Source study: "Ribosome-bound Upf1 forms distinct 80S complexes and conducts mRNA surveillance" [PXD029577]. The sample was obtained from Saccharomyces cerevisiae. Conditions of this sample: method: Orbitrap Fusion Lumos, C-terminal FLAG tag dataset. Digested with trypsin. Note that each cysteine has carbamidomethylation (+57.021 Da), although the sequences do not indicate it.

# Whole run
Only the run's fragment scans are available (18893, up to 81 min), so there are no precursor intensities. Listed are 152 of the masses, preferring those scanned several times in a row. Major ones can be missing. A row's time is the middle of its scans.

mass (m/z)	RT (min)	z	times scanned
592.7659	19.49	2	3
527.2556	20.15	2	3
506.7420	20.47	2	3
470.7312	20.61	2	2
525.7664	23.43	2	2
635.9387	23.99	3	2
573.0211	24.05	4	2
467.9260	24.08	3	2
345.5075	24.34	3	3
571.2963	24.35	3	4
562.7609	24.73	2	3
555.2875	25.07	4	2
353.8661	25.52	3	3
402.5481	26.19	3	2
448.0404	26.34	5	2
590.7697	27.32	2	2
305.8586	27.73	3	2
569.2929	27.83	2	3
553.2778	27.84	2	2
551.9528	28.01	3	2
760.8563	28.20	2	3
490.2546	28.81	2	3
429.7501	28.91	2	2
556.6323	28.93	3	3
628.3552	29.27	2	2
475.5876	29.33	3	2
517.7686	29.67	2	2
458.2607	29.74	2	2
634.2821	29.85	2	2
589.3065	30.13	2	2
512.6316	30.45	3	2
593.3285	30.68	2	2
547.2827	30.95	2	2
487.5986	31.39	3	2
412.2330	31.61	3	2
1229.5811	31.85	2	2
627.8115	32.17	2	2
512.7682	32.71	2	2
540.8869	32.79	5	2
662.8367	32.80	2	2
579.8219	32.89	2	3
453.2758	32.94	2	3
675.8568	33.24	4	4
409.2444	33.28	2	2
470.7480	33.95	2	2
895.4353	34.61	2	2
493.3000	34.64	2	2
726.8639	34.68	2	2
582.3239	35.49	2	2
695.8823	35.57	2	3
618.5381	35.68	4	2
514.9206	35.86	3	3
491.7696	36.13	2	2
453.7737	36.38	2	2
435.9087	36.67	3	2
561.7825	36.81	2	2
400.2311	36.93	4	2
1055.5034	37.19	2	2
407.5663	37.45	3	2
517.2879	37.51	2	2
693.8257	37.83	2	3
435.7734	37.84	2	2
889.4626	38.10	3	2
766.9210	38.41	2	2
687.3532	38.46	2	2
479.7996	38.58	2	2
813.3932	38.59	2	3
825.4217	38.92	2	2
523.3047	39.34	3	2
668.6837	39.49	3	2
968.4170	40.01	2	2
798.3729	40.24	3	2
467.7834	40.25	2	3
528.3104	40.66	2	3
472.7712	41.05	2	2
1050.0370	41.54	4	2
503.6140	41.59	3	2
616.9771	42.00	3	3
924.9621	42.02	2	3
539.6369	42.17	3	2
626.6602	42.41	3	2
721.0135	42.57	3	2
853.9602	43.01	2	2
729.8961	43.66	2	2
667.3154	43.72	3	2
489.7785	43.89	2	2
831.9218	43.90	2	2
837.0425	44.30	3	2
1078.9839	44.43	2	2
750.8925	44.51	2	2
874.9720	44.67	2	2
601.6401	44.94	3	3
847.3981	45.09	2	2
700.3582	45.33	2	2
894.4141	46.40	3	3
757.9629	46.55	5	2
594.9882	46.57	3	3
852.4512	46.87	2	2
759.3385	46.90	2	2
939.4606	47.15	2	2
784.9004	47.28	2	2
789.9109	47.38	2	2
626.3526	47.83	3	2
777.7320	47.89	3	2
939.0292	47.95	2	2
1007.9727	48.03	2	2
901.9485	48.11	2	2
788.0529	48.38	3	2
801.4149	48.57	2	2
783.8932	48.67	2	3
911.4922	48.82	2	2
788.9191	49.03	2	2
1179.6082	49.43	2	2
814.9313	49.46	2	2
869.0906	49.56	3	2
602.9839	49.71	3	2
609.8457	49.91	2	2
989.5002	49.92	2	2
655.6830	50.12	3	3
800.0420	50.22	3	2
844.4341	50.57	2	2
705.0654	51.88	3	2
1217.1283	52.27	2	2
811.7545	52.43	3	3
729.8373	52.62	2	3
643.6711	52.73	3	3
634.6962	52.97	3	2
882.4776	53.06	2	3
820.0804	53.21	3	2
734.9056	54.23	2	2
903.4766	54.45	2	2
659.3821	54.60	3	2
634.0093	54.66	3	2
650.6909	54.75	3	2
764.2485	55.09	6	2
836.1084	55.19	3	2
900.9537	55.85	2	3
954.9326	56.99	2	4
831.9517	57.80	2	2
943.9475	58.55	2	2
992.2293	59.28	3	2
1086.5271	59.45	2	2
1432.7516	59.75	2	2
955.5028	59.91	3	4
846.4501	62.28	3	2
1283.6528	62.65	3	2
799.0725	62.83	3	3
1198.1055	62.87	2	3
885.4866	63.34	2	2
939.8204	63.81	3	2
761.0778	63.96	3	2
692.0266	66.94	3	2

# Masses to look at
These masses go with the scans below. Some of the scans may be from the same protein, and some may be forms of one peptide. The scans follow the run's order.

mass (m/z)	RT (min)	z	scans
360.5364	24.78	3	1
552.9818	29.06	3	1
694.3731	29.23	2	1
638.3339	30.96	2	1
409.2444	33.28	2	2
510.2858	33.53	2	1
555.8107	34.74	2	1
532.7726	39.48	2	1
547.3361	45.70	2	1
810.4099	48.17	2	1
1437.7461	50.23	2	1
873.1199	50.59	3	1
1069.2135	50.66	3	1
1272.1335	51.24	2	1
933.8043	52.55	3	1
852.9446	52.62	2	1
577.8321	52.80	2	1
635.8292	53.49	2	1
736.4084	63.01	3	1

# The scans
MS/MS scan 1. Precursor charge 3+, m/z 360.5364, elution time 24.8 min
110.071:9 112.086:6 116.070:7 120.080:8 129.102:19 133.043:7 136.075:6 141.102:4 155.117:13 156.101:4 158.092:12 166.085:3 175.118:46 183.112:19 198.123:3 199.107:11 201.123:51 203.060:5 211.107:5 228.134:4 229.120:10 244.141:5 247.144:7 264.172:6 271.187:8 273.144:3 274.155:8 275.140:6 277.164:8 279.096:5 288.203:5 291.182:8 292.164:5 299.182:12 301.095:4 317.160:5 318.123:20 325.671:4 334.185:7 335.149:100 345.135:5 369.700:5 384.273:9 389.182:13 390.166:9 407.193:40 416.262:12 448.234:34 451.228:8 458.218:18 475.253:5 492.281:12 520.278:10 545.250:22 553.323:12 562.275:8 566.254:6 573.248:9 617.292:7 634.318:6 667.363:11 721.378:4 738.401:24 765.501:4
Fragment matches: 175.12: y1 +R | 288.20: y2 +I | 416.26: y3 +Q | 553.32: y4 +H | 277.16: y4(2+) | 667.36: y5 +N | 334.19: y5(2+) | 738.40: y6 +A | 369.70: y6(2+) | 229.12: b2 +LD | 158.09: y1-NH3 | 325.67: y5-NH3(2+) | 721.38: y6-NH3 | 211.11: b2-H2O | 201.12: a2 | 110.07: imm(H) | 112.09: imm(R-NH3)
Call: LDIANHQIR
Certainty: confident
Source protein: Protein SOK1 (SOK1, P40317)

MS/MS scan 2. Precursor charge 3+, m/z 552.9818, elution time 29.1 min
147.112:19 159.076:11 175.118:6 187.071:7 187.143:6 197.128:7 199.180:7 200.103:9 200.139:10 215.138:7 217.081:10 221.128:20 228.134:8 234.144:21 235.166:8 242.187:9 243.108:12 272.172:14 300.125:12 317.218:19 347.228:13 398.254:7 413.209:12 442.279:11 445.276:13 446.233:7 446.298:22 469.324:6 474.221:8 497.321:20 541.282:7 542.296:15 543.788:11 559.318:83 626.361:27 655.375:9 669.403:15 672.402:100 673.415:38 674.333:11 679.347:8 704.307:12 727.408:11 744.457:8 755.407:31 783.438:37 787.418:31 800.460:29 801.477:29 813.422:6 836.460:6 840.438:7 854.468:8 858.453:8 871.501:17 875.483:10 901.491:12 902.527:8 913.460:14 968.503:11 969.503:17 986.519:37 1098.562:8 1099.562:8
Fragment matches: 147.11: y1 +K | 234.14: y2 +S | 347.23: y3 +L | 446.30: y4 +V | 673.42: y6 +NI | 744.46: y7 +A | 801.48: y8 +G | 902.53: y9 +T | 398.25: b3 +LRQ | 497.32: b4 +V | 626.36: b5 +E | 755.41: b6 +E | 913.46: b8 +TG | 1098.56: b10 +AN | 215.14: y4-NH3(2+) | 469.32: a4 | 727.41: a6 | 243.11: int. GAN | 1099.56: b10 iso1
Call: LRQVEETGANIVLSK
Certainty: confident
Source protein: T-complex protein 1 subunit eta (CCT7, P42943)
Another precursor seems to contribute: LKSETIDAQINQGLK (3+, m/z 553.31): 242.19: b2 | 317.22: y3 | 445.28: y4 | 559.32: y5 | 672.40: y6 | 787.42: b7 | 800.46: y7 | 858.45: b8 | 871.50: y8 | 986.52: b9

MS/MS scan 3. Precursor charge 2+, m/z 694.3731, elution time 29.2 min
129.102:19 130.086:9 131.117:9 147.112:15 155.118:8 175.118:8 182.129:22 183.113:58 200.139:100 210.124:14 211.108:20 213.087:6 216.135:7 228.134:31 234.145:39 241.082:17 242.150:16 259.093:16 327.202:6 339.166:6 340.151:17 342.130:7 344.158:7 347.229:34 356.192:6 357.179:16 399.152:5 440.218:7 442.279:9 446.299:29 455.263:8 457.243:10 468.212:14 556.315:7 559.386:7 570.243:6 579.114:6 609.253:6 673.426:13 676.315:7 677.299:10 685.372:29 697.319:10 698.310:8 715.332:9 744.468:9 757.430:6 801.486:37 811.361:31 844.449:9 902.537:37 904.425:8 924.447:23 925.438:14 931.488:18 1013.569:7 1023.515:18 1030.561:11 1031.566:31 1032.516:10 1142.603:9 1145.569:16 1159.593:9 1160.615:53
Against scan 2, the neutral mass is about 269.19 Da lighter. Recurring here: that scan's y1, y2, y3, y4, y6, y7, y8 and y9. Shifted by that mass: that scan's b4 to 228.13 (b2 here), b5 to 357.18 (b3 here).
Fragment matches: 147.11: y1 +K | 234.15: y2 +S | 347.23: y3 +L | 446.30: y4 +V | 559.39: y5 +I | 673.43: y6 +N | 744.47: y7 +A | 801.49: y8 +G | 902.54: y9 +T | 1031.57: y10 +E | 1160.62: y11 +E | 228.13: b2 +QV | 357.18: b3 +E | 715.33: b7 | 129.10: y1-H2O | 130.09: y1-NH3 | 216.14: y2-H2O | 1013.57: y10-H2O | 1142.60: y11-H2O | 210.12: b2-H2O | 211.11: b2-NH3 | 339.17: b3-H2O | 340.15: b3-NH3 | 468.21: b4-H2O | 570.24: b5-NH3 | 697.32: b7-H2O | 698.31: b7-NH3 | 811.36: b8-H2O | 924.45: b9-H2O | 925.44: b9-NH3 | 1023.52: b10-H2O | 200.14: a2 | 685.37: parent-H2O(2+) | 241.08: int. EE-H2O | 259.09: int. EE | 327.20: int. NIV | 344.16: int. TGAN | 356.19: int. GANI
Call: QVEETGANIVLSK
Certainty: confident
Source protein: T-complex protein 1 subunit eta (CCT7, P42943)

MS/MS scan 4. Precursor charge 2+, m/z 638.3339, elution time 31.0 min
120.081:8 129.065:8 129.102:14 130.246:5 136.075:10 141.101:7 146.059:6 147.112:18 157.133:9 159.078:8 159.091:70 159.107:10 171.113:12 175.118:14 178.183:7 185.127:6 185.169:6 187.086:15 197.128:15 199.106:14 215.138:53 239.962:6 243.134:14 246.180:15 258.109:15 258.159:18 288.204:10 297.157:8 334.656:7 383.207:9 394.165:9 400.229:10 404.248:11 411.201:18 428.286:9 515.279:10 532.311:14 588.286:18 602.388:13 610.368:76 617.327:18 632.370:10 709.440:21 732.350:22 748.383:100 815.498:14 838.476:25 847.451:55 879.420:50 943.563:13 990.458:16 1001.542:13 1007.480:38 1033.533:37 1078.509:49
Fragment matches: 147.11: y1 +K | 246.18: y2 +V | 404.25: y4 +GT | 532.31: y5 +Q | 748.38: y7 +SE | 847.45: y8 +V | 1033.53: y9 +W | 243.13: b2 +EI | 129.10: y1-H2O | 515.28: y5-NH3 | 411.20: b3-H2O | 215.14: a2 | 159.09: imm(W)
Call: EIWVSEQGTVK
Certainty: confident
Source protein: Protein GCN20 (GCN20, P43535)

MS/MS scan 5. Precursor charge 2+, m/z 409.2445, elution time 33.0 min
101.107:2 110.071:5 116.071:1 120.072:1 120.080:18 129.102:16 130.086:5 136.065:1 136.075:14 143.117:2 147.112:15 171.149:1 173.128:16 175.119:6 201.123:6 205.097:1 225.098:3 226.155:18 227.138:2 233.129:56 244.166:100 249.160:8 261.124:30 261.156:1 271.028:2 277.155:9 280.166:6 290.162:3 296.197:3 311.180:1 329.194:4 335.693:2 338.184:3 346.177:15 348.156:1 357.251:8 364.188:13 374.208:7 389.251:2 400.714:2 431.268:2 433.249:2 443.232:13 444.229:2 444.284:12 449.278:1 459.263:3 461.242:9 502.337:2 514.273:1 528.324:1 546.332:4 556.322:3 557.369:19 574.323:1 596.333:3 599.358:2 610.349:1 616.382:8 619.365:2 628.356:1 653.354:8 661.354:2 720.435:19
Fragment matches: 147.11: y1 +K | 244.17: y2 +P | 357.25: y3 +L | 444.28: y4 +S | 557.37: y5 +I | 720.44: y6 +Y | 261.12: b2 +PY | 374.21: b3 +I | 461.24: b4 +S | 574.32: b5 +L | 129.10: y1-H2O | 130.09: y1-NH3 | 226.16: y2-H2O | 227.14: y2-NH3 | 443.23: b4-H2O | 556.32: b5-H2O | 233.13: a2 | 433.25: a4 | 546.33: a5 | 173.13: int. IS-CO | 201.12: int. IS | 249.16: int. YI-CO | 277.16: int. YI | 346.18: int. YIS-H2O | 364.19: int. YIS | 101.11: imm(K) | 136.08: imm(Y)
Call: PYISLPK
Certainty: probable

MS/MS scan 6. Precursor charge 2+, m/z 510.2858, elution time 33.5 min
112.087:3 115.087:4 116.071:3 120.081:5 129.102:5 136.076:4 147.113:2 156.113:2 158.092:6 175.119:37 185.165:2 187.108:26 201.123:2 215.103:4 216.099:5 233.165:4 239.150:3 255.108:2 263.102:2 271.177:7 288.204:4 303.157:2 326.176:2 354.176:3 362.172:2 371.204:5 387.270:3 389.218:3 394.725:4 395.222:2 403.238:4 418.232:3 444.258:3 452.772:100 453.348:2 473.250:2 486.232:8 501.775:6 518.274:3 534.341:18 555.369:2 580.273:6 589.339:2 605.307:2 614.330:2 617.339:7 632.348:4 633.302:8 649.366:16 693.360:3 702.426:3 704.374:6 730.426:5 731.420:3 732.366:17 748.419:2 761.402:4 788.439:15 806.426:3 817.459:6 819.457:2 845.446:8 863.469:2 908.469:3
Fragment matches: 175.12: y1 +R | 288.20: y2 +L | 387.27: y3 +V | 518.27: b4 | 633.30: b5 +D | 732.37: b6 +V | 845.45: b7 +L | 158.09: y1-NH3 | 271.18: y2-NH3 | 501.78: parent-NH3(2+) | 112.09: imm(R-NH3)
Call: LKEM(+15.99)DVLR
Certainty: likely
Source protein: Protein GCN20 (GCN20, P43535), if the peptide is right

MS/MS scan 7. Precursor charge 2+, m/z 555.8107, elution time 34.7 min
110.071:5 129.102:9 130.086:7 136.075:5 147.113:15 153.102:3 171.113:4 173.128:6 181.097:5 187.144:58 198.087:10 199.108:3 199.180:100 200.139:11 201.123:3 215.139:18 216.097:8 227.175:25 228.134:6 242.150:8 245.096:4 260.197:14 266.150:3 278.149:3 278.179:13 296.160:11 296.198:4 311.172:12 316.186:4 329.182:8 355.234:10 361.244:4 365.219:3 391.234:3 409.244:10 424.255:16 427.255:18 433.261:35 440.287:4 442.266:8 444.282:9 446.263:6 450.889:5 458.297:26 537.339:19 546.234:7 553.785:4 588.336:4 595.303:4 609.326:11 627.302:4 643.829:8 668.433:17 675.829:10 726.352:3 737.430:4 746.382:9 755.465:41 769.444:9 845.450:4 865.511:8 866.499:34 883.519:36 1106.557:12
Fragment matches: 147.11: y1 +K | 260.20: y2 +L | 444.28: y4 +PS | 769.44: y7 +PDL | 228.13: b2 +NL | 129.10: y1-H2O | 130.09: y1-NH3 | 427.26: y4-NH3 | 746.38: b7-H2O | 200.14: a2
Call: NLNPDLPSLK
Certainty: probable
Source protein: Transcription factor PDR1 (PDR1, P12383)

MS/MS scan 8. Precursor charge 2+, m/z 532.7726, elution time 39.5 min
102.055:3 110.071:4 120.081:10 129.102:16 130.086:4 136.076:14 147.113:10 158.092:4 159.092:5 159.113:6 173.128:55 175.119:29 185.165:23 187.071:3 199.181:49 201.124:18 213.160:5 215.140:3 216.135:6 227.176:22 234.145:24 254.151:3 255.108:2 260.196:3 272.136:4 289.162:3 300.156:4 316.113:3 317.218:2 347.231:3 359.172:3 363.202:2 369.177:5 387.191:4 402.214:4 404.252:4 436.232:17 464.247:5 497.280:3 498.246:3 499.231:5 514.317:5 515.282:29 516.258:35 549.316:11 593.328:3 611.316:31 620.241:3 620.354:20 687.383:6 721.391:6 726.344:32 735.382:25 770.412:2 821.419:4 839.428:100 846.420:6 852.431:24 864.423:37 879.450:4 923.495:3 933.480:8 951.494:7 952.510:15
Fragment matches: 175.12: y1 +R | 289.16: y2 +N | 436.23: y3 +F | 549.32: y4 +I | 620.35: y5 +A | 735.38: y6 +D | 864.42: y7 +E | 201.12: b2 +SL | 158.09: y1-NH3 | 272.14: y2-NH3 | 846.42: y7-H2O | 173.13: a2 | 300.16: int. DAI | 316.11: int. EDA | 102.06: imm(E) | 120.08: imm(F)
Call: SLEDAIFNR
Certainty: confident
Source protein: Protein SOK1 (SOK1, P40317)
Another precursor seems to contribute: IILDFTTSR (2+, m/z 533.30): 227.18: b2 | 363.20: y3 | 464.25: y4 | 611.32: y5 | 726.34: y6 | 839.43: y7 | 952.51: y8

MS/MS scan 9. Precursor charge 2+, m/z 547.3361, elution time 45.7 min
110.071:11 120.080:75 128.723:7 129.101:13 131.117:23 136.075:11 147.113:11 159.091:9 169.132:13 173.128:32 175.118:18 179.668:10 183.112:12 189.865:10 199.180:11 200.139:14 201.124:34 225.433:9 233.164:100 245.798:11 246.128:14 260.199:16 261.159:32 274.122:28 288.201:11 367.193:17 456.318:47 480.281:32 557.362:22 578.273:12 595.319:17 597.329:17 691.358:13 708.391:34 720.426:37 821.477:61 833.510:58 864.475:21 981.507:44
Fragment matches: 147.11: y1 +K | 260.20: y2 +L | 456.32: y4 +PV | 557.36: y5 +T | 720.43: y6 +Y | 833.51: y7 +I | 261.16: b2 +FI | 129.10: y1-H2O | 233.16: a2 | 120.08: imm(F) | 136.08: imm(Y)
Call: FIIYTPVLK
Certainty: confident
Source protein: ISWI one complex protein 4 (IOC4, Q04213)

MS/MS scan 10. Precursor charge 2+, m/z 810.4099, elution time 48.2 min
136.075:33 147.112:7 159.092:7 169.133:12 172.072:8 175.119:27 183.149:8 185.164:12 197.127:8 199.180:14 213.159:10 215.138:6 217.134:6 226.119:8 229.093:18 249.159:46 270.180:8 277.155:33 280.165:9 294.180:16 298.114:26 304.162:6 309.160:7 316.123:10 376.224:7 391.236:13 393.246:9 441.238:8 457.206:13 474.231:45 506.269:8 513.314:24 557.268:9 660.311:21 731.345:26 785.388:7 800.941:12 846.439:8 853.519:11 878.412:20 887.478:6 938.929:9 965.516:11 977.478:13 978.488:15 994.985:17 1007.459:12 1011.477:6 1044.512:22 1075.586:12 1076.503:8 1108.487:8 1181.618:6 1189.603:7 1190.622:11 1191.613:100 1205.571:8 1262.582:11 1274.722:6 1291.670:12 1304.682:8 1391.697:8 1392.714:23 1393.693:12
Fragment matches: 175.12: y1 +R | 506.27: y4 +PSF | 965.52: y8 | 1191.61: y10 +PE | 1304.68: y11 +L | 229.09: b2 +NN | 316.12: b3 +S | 298.11: b3-H2O
Call: NNSLPEFAQLPSFR
Certainty: probable
Source protein: Transcription factor PDR1 (PDR1, P12383)

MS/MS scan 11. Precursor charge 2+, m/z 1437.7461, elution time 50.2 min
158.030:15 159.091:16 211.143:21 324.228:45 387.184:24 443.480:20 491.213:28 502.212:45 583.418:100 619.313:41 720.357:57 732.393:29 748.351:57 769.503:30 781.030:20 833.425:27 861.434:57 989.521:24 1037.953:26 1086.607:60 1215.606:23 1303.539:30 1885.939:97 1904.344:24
Fragment matches: 583.42: y5 | 769.50: y6 +W | 1086.61: y9 +TSE | 1885.94: y18 | 387.18: b3 +(+42.01)-SKE | 502.21: b4 +D | 748.35: b6 +FV | 861.43: b7 +I | 989.52: b8 +K | 1215.61: b10 +PE | 211.14: int. PL | 324.23: int. PLL | 491.21: int. EDFV | 159.09: imm(W)
Call: (+42.01)-SKEDFVIKPEAAGASTDTSEWPLLLK
Certainty: probable
Source protein: H/ACA ribonucleoprotein complex subunit CBF5 (CBF5, P33322)

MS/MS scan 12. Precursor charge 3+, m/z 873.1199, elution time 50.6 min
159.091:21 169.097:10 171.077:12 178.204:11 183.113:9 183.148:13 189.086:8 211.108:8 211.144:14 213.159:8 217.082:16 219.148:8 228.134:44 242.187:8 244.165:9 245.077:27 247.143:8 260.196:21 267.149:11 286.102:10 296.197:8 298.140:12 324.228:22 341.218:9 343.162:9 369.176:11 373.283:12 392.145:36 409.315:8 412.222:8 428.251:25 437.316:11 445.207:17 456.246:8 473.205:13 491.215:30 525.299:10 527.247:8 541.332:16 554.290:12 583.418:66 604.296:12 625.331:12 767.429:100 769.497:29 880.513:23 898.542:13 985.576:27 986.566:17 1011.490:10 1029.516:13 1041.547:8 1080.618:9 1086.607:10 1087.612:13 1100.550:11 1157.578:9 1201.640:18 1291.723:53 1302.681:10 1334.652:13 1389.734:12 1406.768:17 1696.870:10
Against scan 11, this peptide measures about 257.14 Da lighter. Recurring here: that scan's y5, y6 and y9. Moved by the same mass: that scan's b4 to 245.08 (b2 here), b6 to 491.22 (b4 here), b7 to 604.30 (b5 here).
Fragment matches: 260.20: y2 +LK | 373.28: y3 +L | 583.42: y5 +PL | 769.50: y6 +W | 898.54: y7 +E | 985.58: y8 +S | 1086.61: y9 +T | 1201.64: y10 +D | 1302.68: y11 +T | 1389.73: y12 +S | 245.08: b2 +ED | 392.15: b3 +F | 491.22: b4 +V | 604.30: b5 +I | 1029.52: b9 | 1100.55: b10 +A | 1157.58: b11 +G | 242.19: y2-H2O | 880.51: y7-H2O | 473.21: b4-H2O | 217.08: a2 | 298.14: int. PEA | 324.23: int. PLL | 369.18: int. PEAA | 159.09: imm(W) | 1087.61: y9 iso1
Call: EDFVIKPEAAGASTDTSEWPLLLK
Certainty: confident
Source protein: H/ACA ribonucleoprotein complex subunit CBF5 (CBF5, P33322)

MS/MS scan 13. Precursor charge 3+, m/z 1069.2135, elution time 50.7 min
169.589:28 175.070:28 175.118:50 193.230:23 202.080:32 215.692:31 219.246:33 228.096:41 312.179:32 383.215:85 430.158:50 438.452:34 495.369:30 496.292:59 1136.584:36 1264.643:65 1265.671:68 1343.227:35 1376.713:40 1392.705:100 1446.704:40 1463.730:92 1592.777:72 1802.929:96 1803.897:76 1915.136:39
Fragment matches: 175.12: y1 +R | 312.18: y2 +H | 383.22: y3 +A | 496.29: y4 +L | 1136.58: y10 | 1264.64: y11 +Q | 1392.71: y12 +Q | 1463.73: y13 +A | 1592.78: y14 +E | 1802.93: y16 +PL | 175.07: b2 +SS | 1446.70: y13-NH3 | 228.10: b3-H2O | 430.16: b5-H2O | 202.08: int. SN
Call: SSASDLSLSNILTNPLEAQQNNNANLLAHR
Certainty: probable
Source protein: Inhibitory regulator protein IRA1 (IRA1, P18963)

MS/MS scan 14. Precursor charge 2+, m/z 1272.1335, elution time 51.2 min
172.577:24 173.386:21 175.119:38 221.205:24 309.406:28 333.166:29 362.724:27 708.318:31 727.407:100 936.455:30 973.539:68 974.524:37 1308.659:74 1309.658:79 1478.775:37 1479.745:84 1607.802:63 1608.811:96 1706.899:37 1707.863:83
Fragment matches: 175.12: y1 +R | 727.41: y6 | 973.54: y8 +FV | 1308.66: y11 +GYD | 1478.78: y13 +GI | 1607.80: y14 +E | 1706.90: y15 +V | 936.46: b8 | 1309.66: y11 iso1 | 1608.81: y14 iso1
Call: TDITDYKVEGIGYDFVPQVLDR
Certainty: probable
Source protein: Cystathionine beta-synthase (CYS4, P32582)

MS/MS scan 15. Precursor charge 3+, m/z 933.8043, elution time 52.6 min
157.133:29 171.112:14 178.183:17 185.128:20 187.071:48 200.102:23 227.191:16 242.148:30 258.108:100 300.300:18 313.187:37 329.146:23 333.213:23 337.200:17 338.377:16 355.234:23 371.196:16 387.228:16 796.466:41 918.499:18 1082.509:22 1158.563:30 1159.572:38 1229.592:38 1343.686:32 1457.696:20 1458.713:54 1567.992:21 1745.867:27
Fragment matches: 333.21: y3 +SVK | 1158.56: y11 | 1229.59: y12 +A | 1457.70: y14 +DL | 187.07: b2 +GE | 258.11: b3 +A | 371.20: b4 +I | 796.47: b9 | 387.23: y4-NH3 | 157.13: int. AI-CO | 171.11: int. AV | 185.13: int. AI | 200.10: int. AQ | 242.15: int. AVA | 313.19: int. IAQ | 355.23: int. AIAV | 1159.57: y11 iso1
Call: GEAIAVAIAQMSTVDLASCDHGVVASVK
Certainty: probable
Source protein: H/ACA ribonucleoprotein complex subunit CBF5 (CBF5, P33322)

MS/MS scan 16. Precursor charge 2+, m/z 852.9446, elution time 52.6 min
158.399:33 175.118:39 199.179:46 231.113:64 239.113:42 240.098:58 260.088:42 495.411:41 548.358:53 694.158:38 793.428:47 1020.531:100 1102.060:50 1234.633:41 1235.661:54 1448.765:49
Fragment matches: 175.12: y1 +R | 548.36: y4 +FLL | 1020.53: y8 | 1448.77: y12 | 239.11: b2-H2O | 240.10: b2-NH3
Call: QQVDTILDEDFLLR
Certainty: probable
Source protein: Anaphase-promoting complex subunit 11 (APC11, Q12157)

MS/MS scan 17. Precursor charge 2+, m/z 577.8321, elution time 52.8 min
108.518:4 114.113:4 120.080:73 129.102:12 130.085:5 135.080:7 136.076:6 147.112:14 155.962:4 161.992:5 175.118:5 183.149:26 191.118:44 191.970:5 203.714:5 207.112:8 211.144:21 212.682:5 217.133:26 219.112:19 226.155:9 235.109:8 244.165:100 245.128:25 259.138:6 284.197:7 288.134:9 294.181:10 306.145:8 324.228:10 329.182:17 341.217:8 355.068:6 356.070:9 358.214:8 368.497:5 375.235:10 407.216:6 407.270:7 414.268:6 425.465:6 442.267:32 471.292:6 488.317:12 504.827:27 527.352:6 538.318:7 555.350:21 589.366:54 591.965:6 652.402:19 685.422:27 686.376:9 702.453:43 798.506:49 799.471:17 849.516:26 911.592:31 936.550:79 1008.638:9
Fragment matches: 175.12: y1 +R | 375.24: y3 +VT | 488.32: y4 +I | 589.37: y5 +T | 702.45: y6 +L | 849.52: y7 +F | 936.55: y8 +S | 219.11: b2 +AF | 306.15: b3 +S | 259.14: y2-NH3 | 358.21: y3-NH3 | 471.29: y4-NH3 | 685.42: y6-NH3 | 288.13: b3-H2O | 191.12: a2 | 207.11: int. FS-CO | 235.11: int. FS | 120.08: imm(F)
Call: AFSFLTIVTR
Certainty: confident
Source protein: Transcription factor PDR1 (PDR1, P12383)
Another precursor seems to contribute: FPILTNLIPK (2+, m/z 578.36): 147.11: y1 | 244.17: y2 | 245.13: b2 | 798.51: y7 | 799.47: b7 | 911.59: y8 | 1008.64: y9

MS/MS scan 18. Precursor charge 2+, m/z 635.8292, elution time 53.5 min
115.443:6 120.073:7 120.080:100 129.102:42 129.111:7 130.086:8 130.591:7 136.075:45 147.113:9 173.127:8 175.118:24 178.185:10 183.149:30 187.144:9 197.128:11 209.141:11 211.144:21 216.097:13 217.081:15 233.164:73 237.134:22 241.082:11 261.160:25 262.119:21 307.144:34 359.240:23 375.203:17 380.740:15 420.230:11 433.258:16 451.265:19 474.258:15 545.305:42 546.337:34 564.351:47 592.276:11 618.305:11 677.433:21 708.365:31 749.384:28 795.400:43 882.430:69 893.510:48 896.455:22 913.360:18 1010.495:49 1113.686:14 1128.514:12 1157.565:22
Fragment matches: 147.11: y1 +K | 307.14: y2 +C | 420.23: y3 +L | 749.38: y6 +LSE | 896.46: y7 +F | 1010.50: y8 +N | 1157.57: y9 +F | 261.16: b2 +IF | 375.20: b3 +N | 129.10: y1-H2O | 130.09: y1-NH3 | 233.16: a2 | 120.08: imm(F)
Call: IFNFLSELCK
Certainty: confident
Source protein: Inhibitory regulator protein IRA1 (IRA1, P18963)

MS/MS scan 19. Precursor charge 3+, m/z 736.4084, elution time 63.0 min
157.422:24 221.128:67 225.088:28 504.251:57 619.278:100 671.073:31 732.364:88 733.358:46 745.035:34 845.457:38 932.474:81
Fragment matches: 504.25: y4 | 619.28: y5 +D | 732.36: y6 +L | 845.46: y7 +I | 932.47: y8 +S | 221.13: a2
Call: TFTDIIKPLFVSILDSNQR
Certainty: probable
Source protein: Inhibitory regulator protein IRA1 (IRA1, P18963)

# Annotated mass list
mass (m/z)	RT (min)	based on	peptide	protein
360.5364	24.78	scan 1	LDIANHQIR	SOK1
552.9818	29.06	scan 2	LRQVEETGANIVLSK	CCT7
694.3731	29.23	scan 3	QVEETGANIVLSK	CCT7
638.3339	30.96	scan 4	EIWVSEQGTVK	GCN20
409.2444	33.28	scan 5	PYISLPK	-
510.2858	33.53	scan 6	LKEM(+15.99)DVLR (uncertain)	GCN20, if the peptide is right
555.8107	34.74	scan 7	NLNPDLPSLK	PDR1
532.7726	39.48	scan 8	SLEDAIFNR	SOK1
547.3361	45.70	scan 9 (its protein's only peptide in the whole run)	FIIYTPVLK	IOC4 (rests on one peptide)
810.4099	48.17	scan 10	NNSLPEFAQLPSFR	PDR1
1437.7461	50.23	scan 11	(+42.01)-SKEDFVIKPEAAGASTDTSEWPLLLK	CBF5
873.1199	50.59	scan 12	EDFVIKPEAAGASTDTSEWPLLLK	CBF5
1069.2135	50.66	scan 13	SSASDLSLSNILTNPLEAQQNNNANLLAHR	IRA1
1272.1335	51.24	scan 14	TDITDYKVEGIGYDFVPQVLDR	CYS4
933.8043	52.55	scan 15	GEAIAVAIAQMSTVDLASCDHGVVASVK	CBF5
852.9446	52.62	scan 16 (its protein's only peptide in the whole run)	QQVDTILDEDFLLR	APC11 (rests on one peptide)
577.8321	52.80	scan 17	AFSFLTIVTR	PDR1
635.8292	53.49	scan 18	IFNFLSELCK	IRA1
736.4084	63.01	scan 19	TFTDIIKPLFVSILDSNQR	IRA1

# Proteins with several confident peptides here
- Scans 1 and 8: 2 peptides of Protein SOK1 (SOK1, P40317). These scans cover residues 547-555 and 783-791 of its 901 residues.
- Scans 2 and 3: 2 peptides of T-complex protein 1 subunit eta (CCT7, P42943). These scans cover residues 282-296 of its 550 residues.
- Scans 7, 10 and 17: 3 peptides of Transcription factor PDR1 (PDR1, P12383). These scans cover residues 812-821, 909-918 and 946-959 of its 1068 residues.
- Scans 11, 12 and 15: 3 peptides of H/ACA ribonucleoprotein complex subunit CBF5 (CBF5, P33322). These scans cover residues 2-27 and 310-337 of its 483 residues.
- Scans 13, 18 and 19: 3 peptides of Inhibitory regulator protein IRA1 (IRA1, P18963). These scans cover residues 915-944, 1071-1089 and 1923-1932 of its 3092 residues.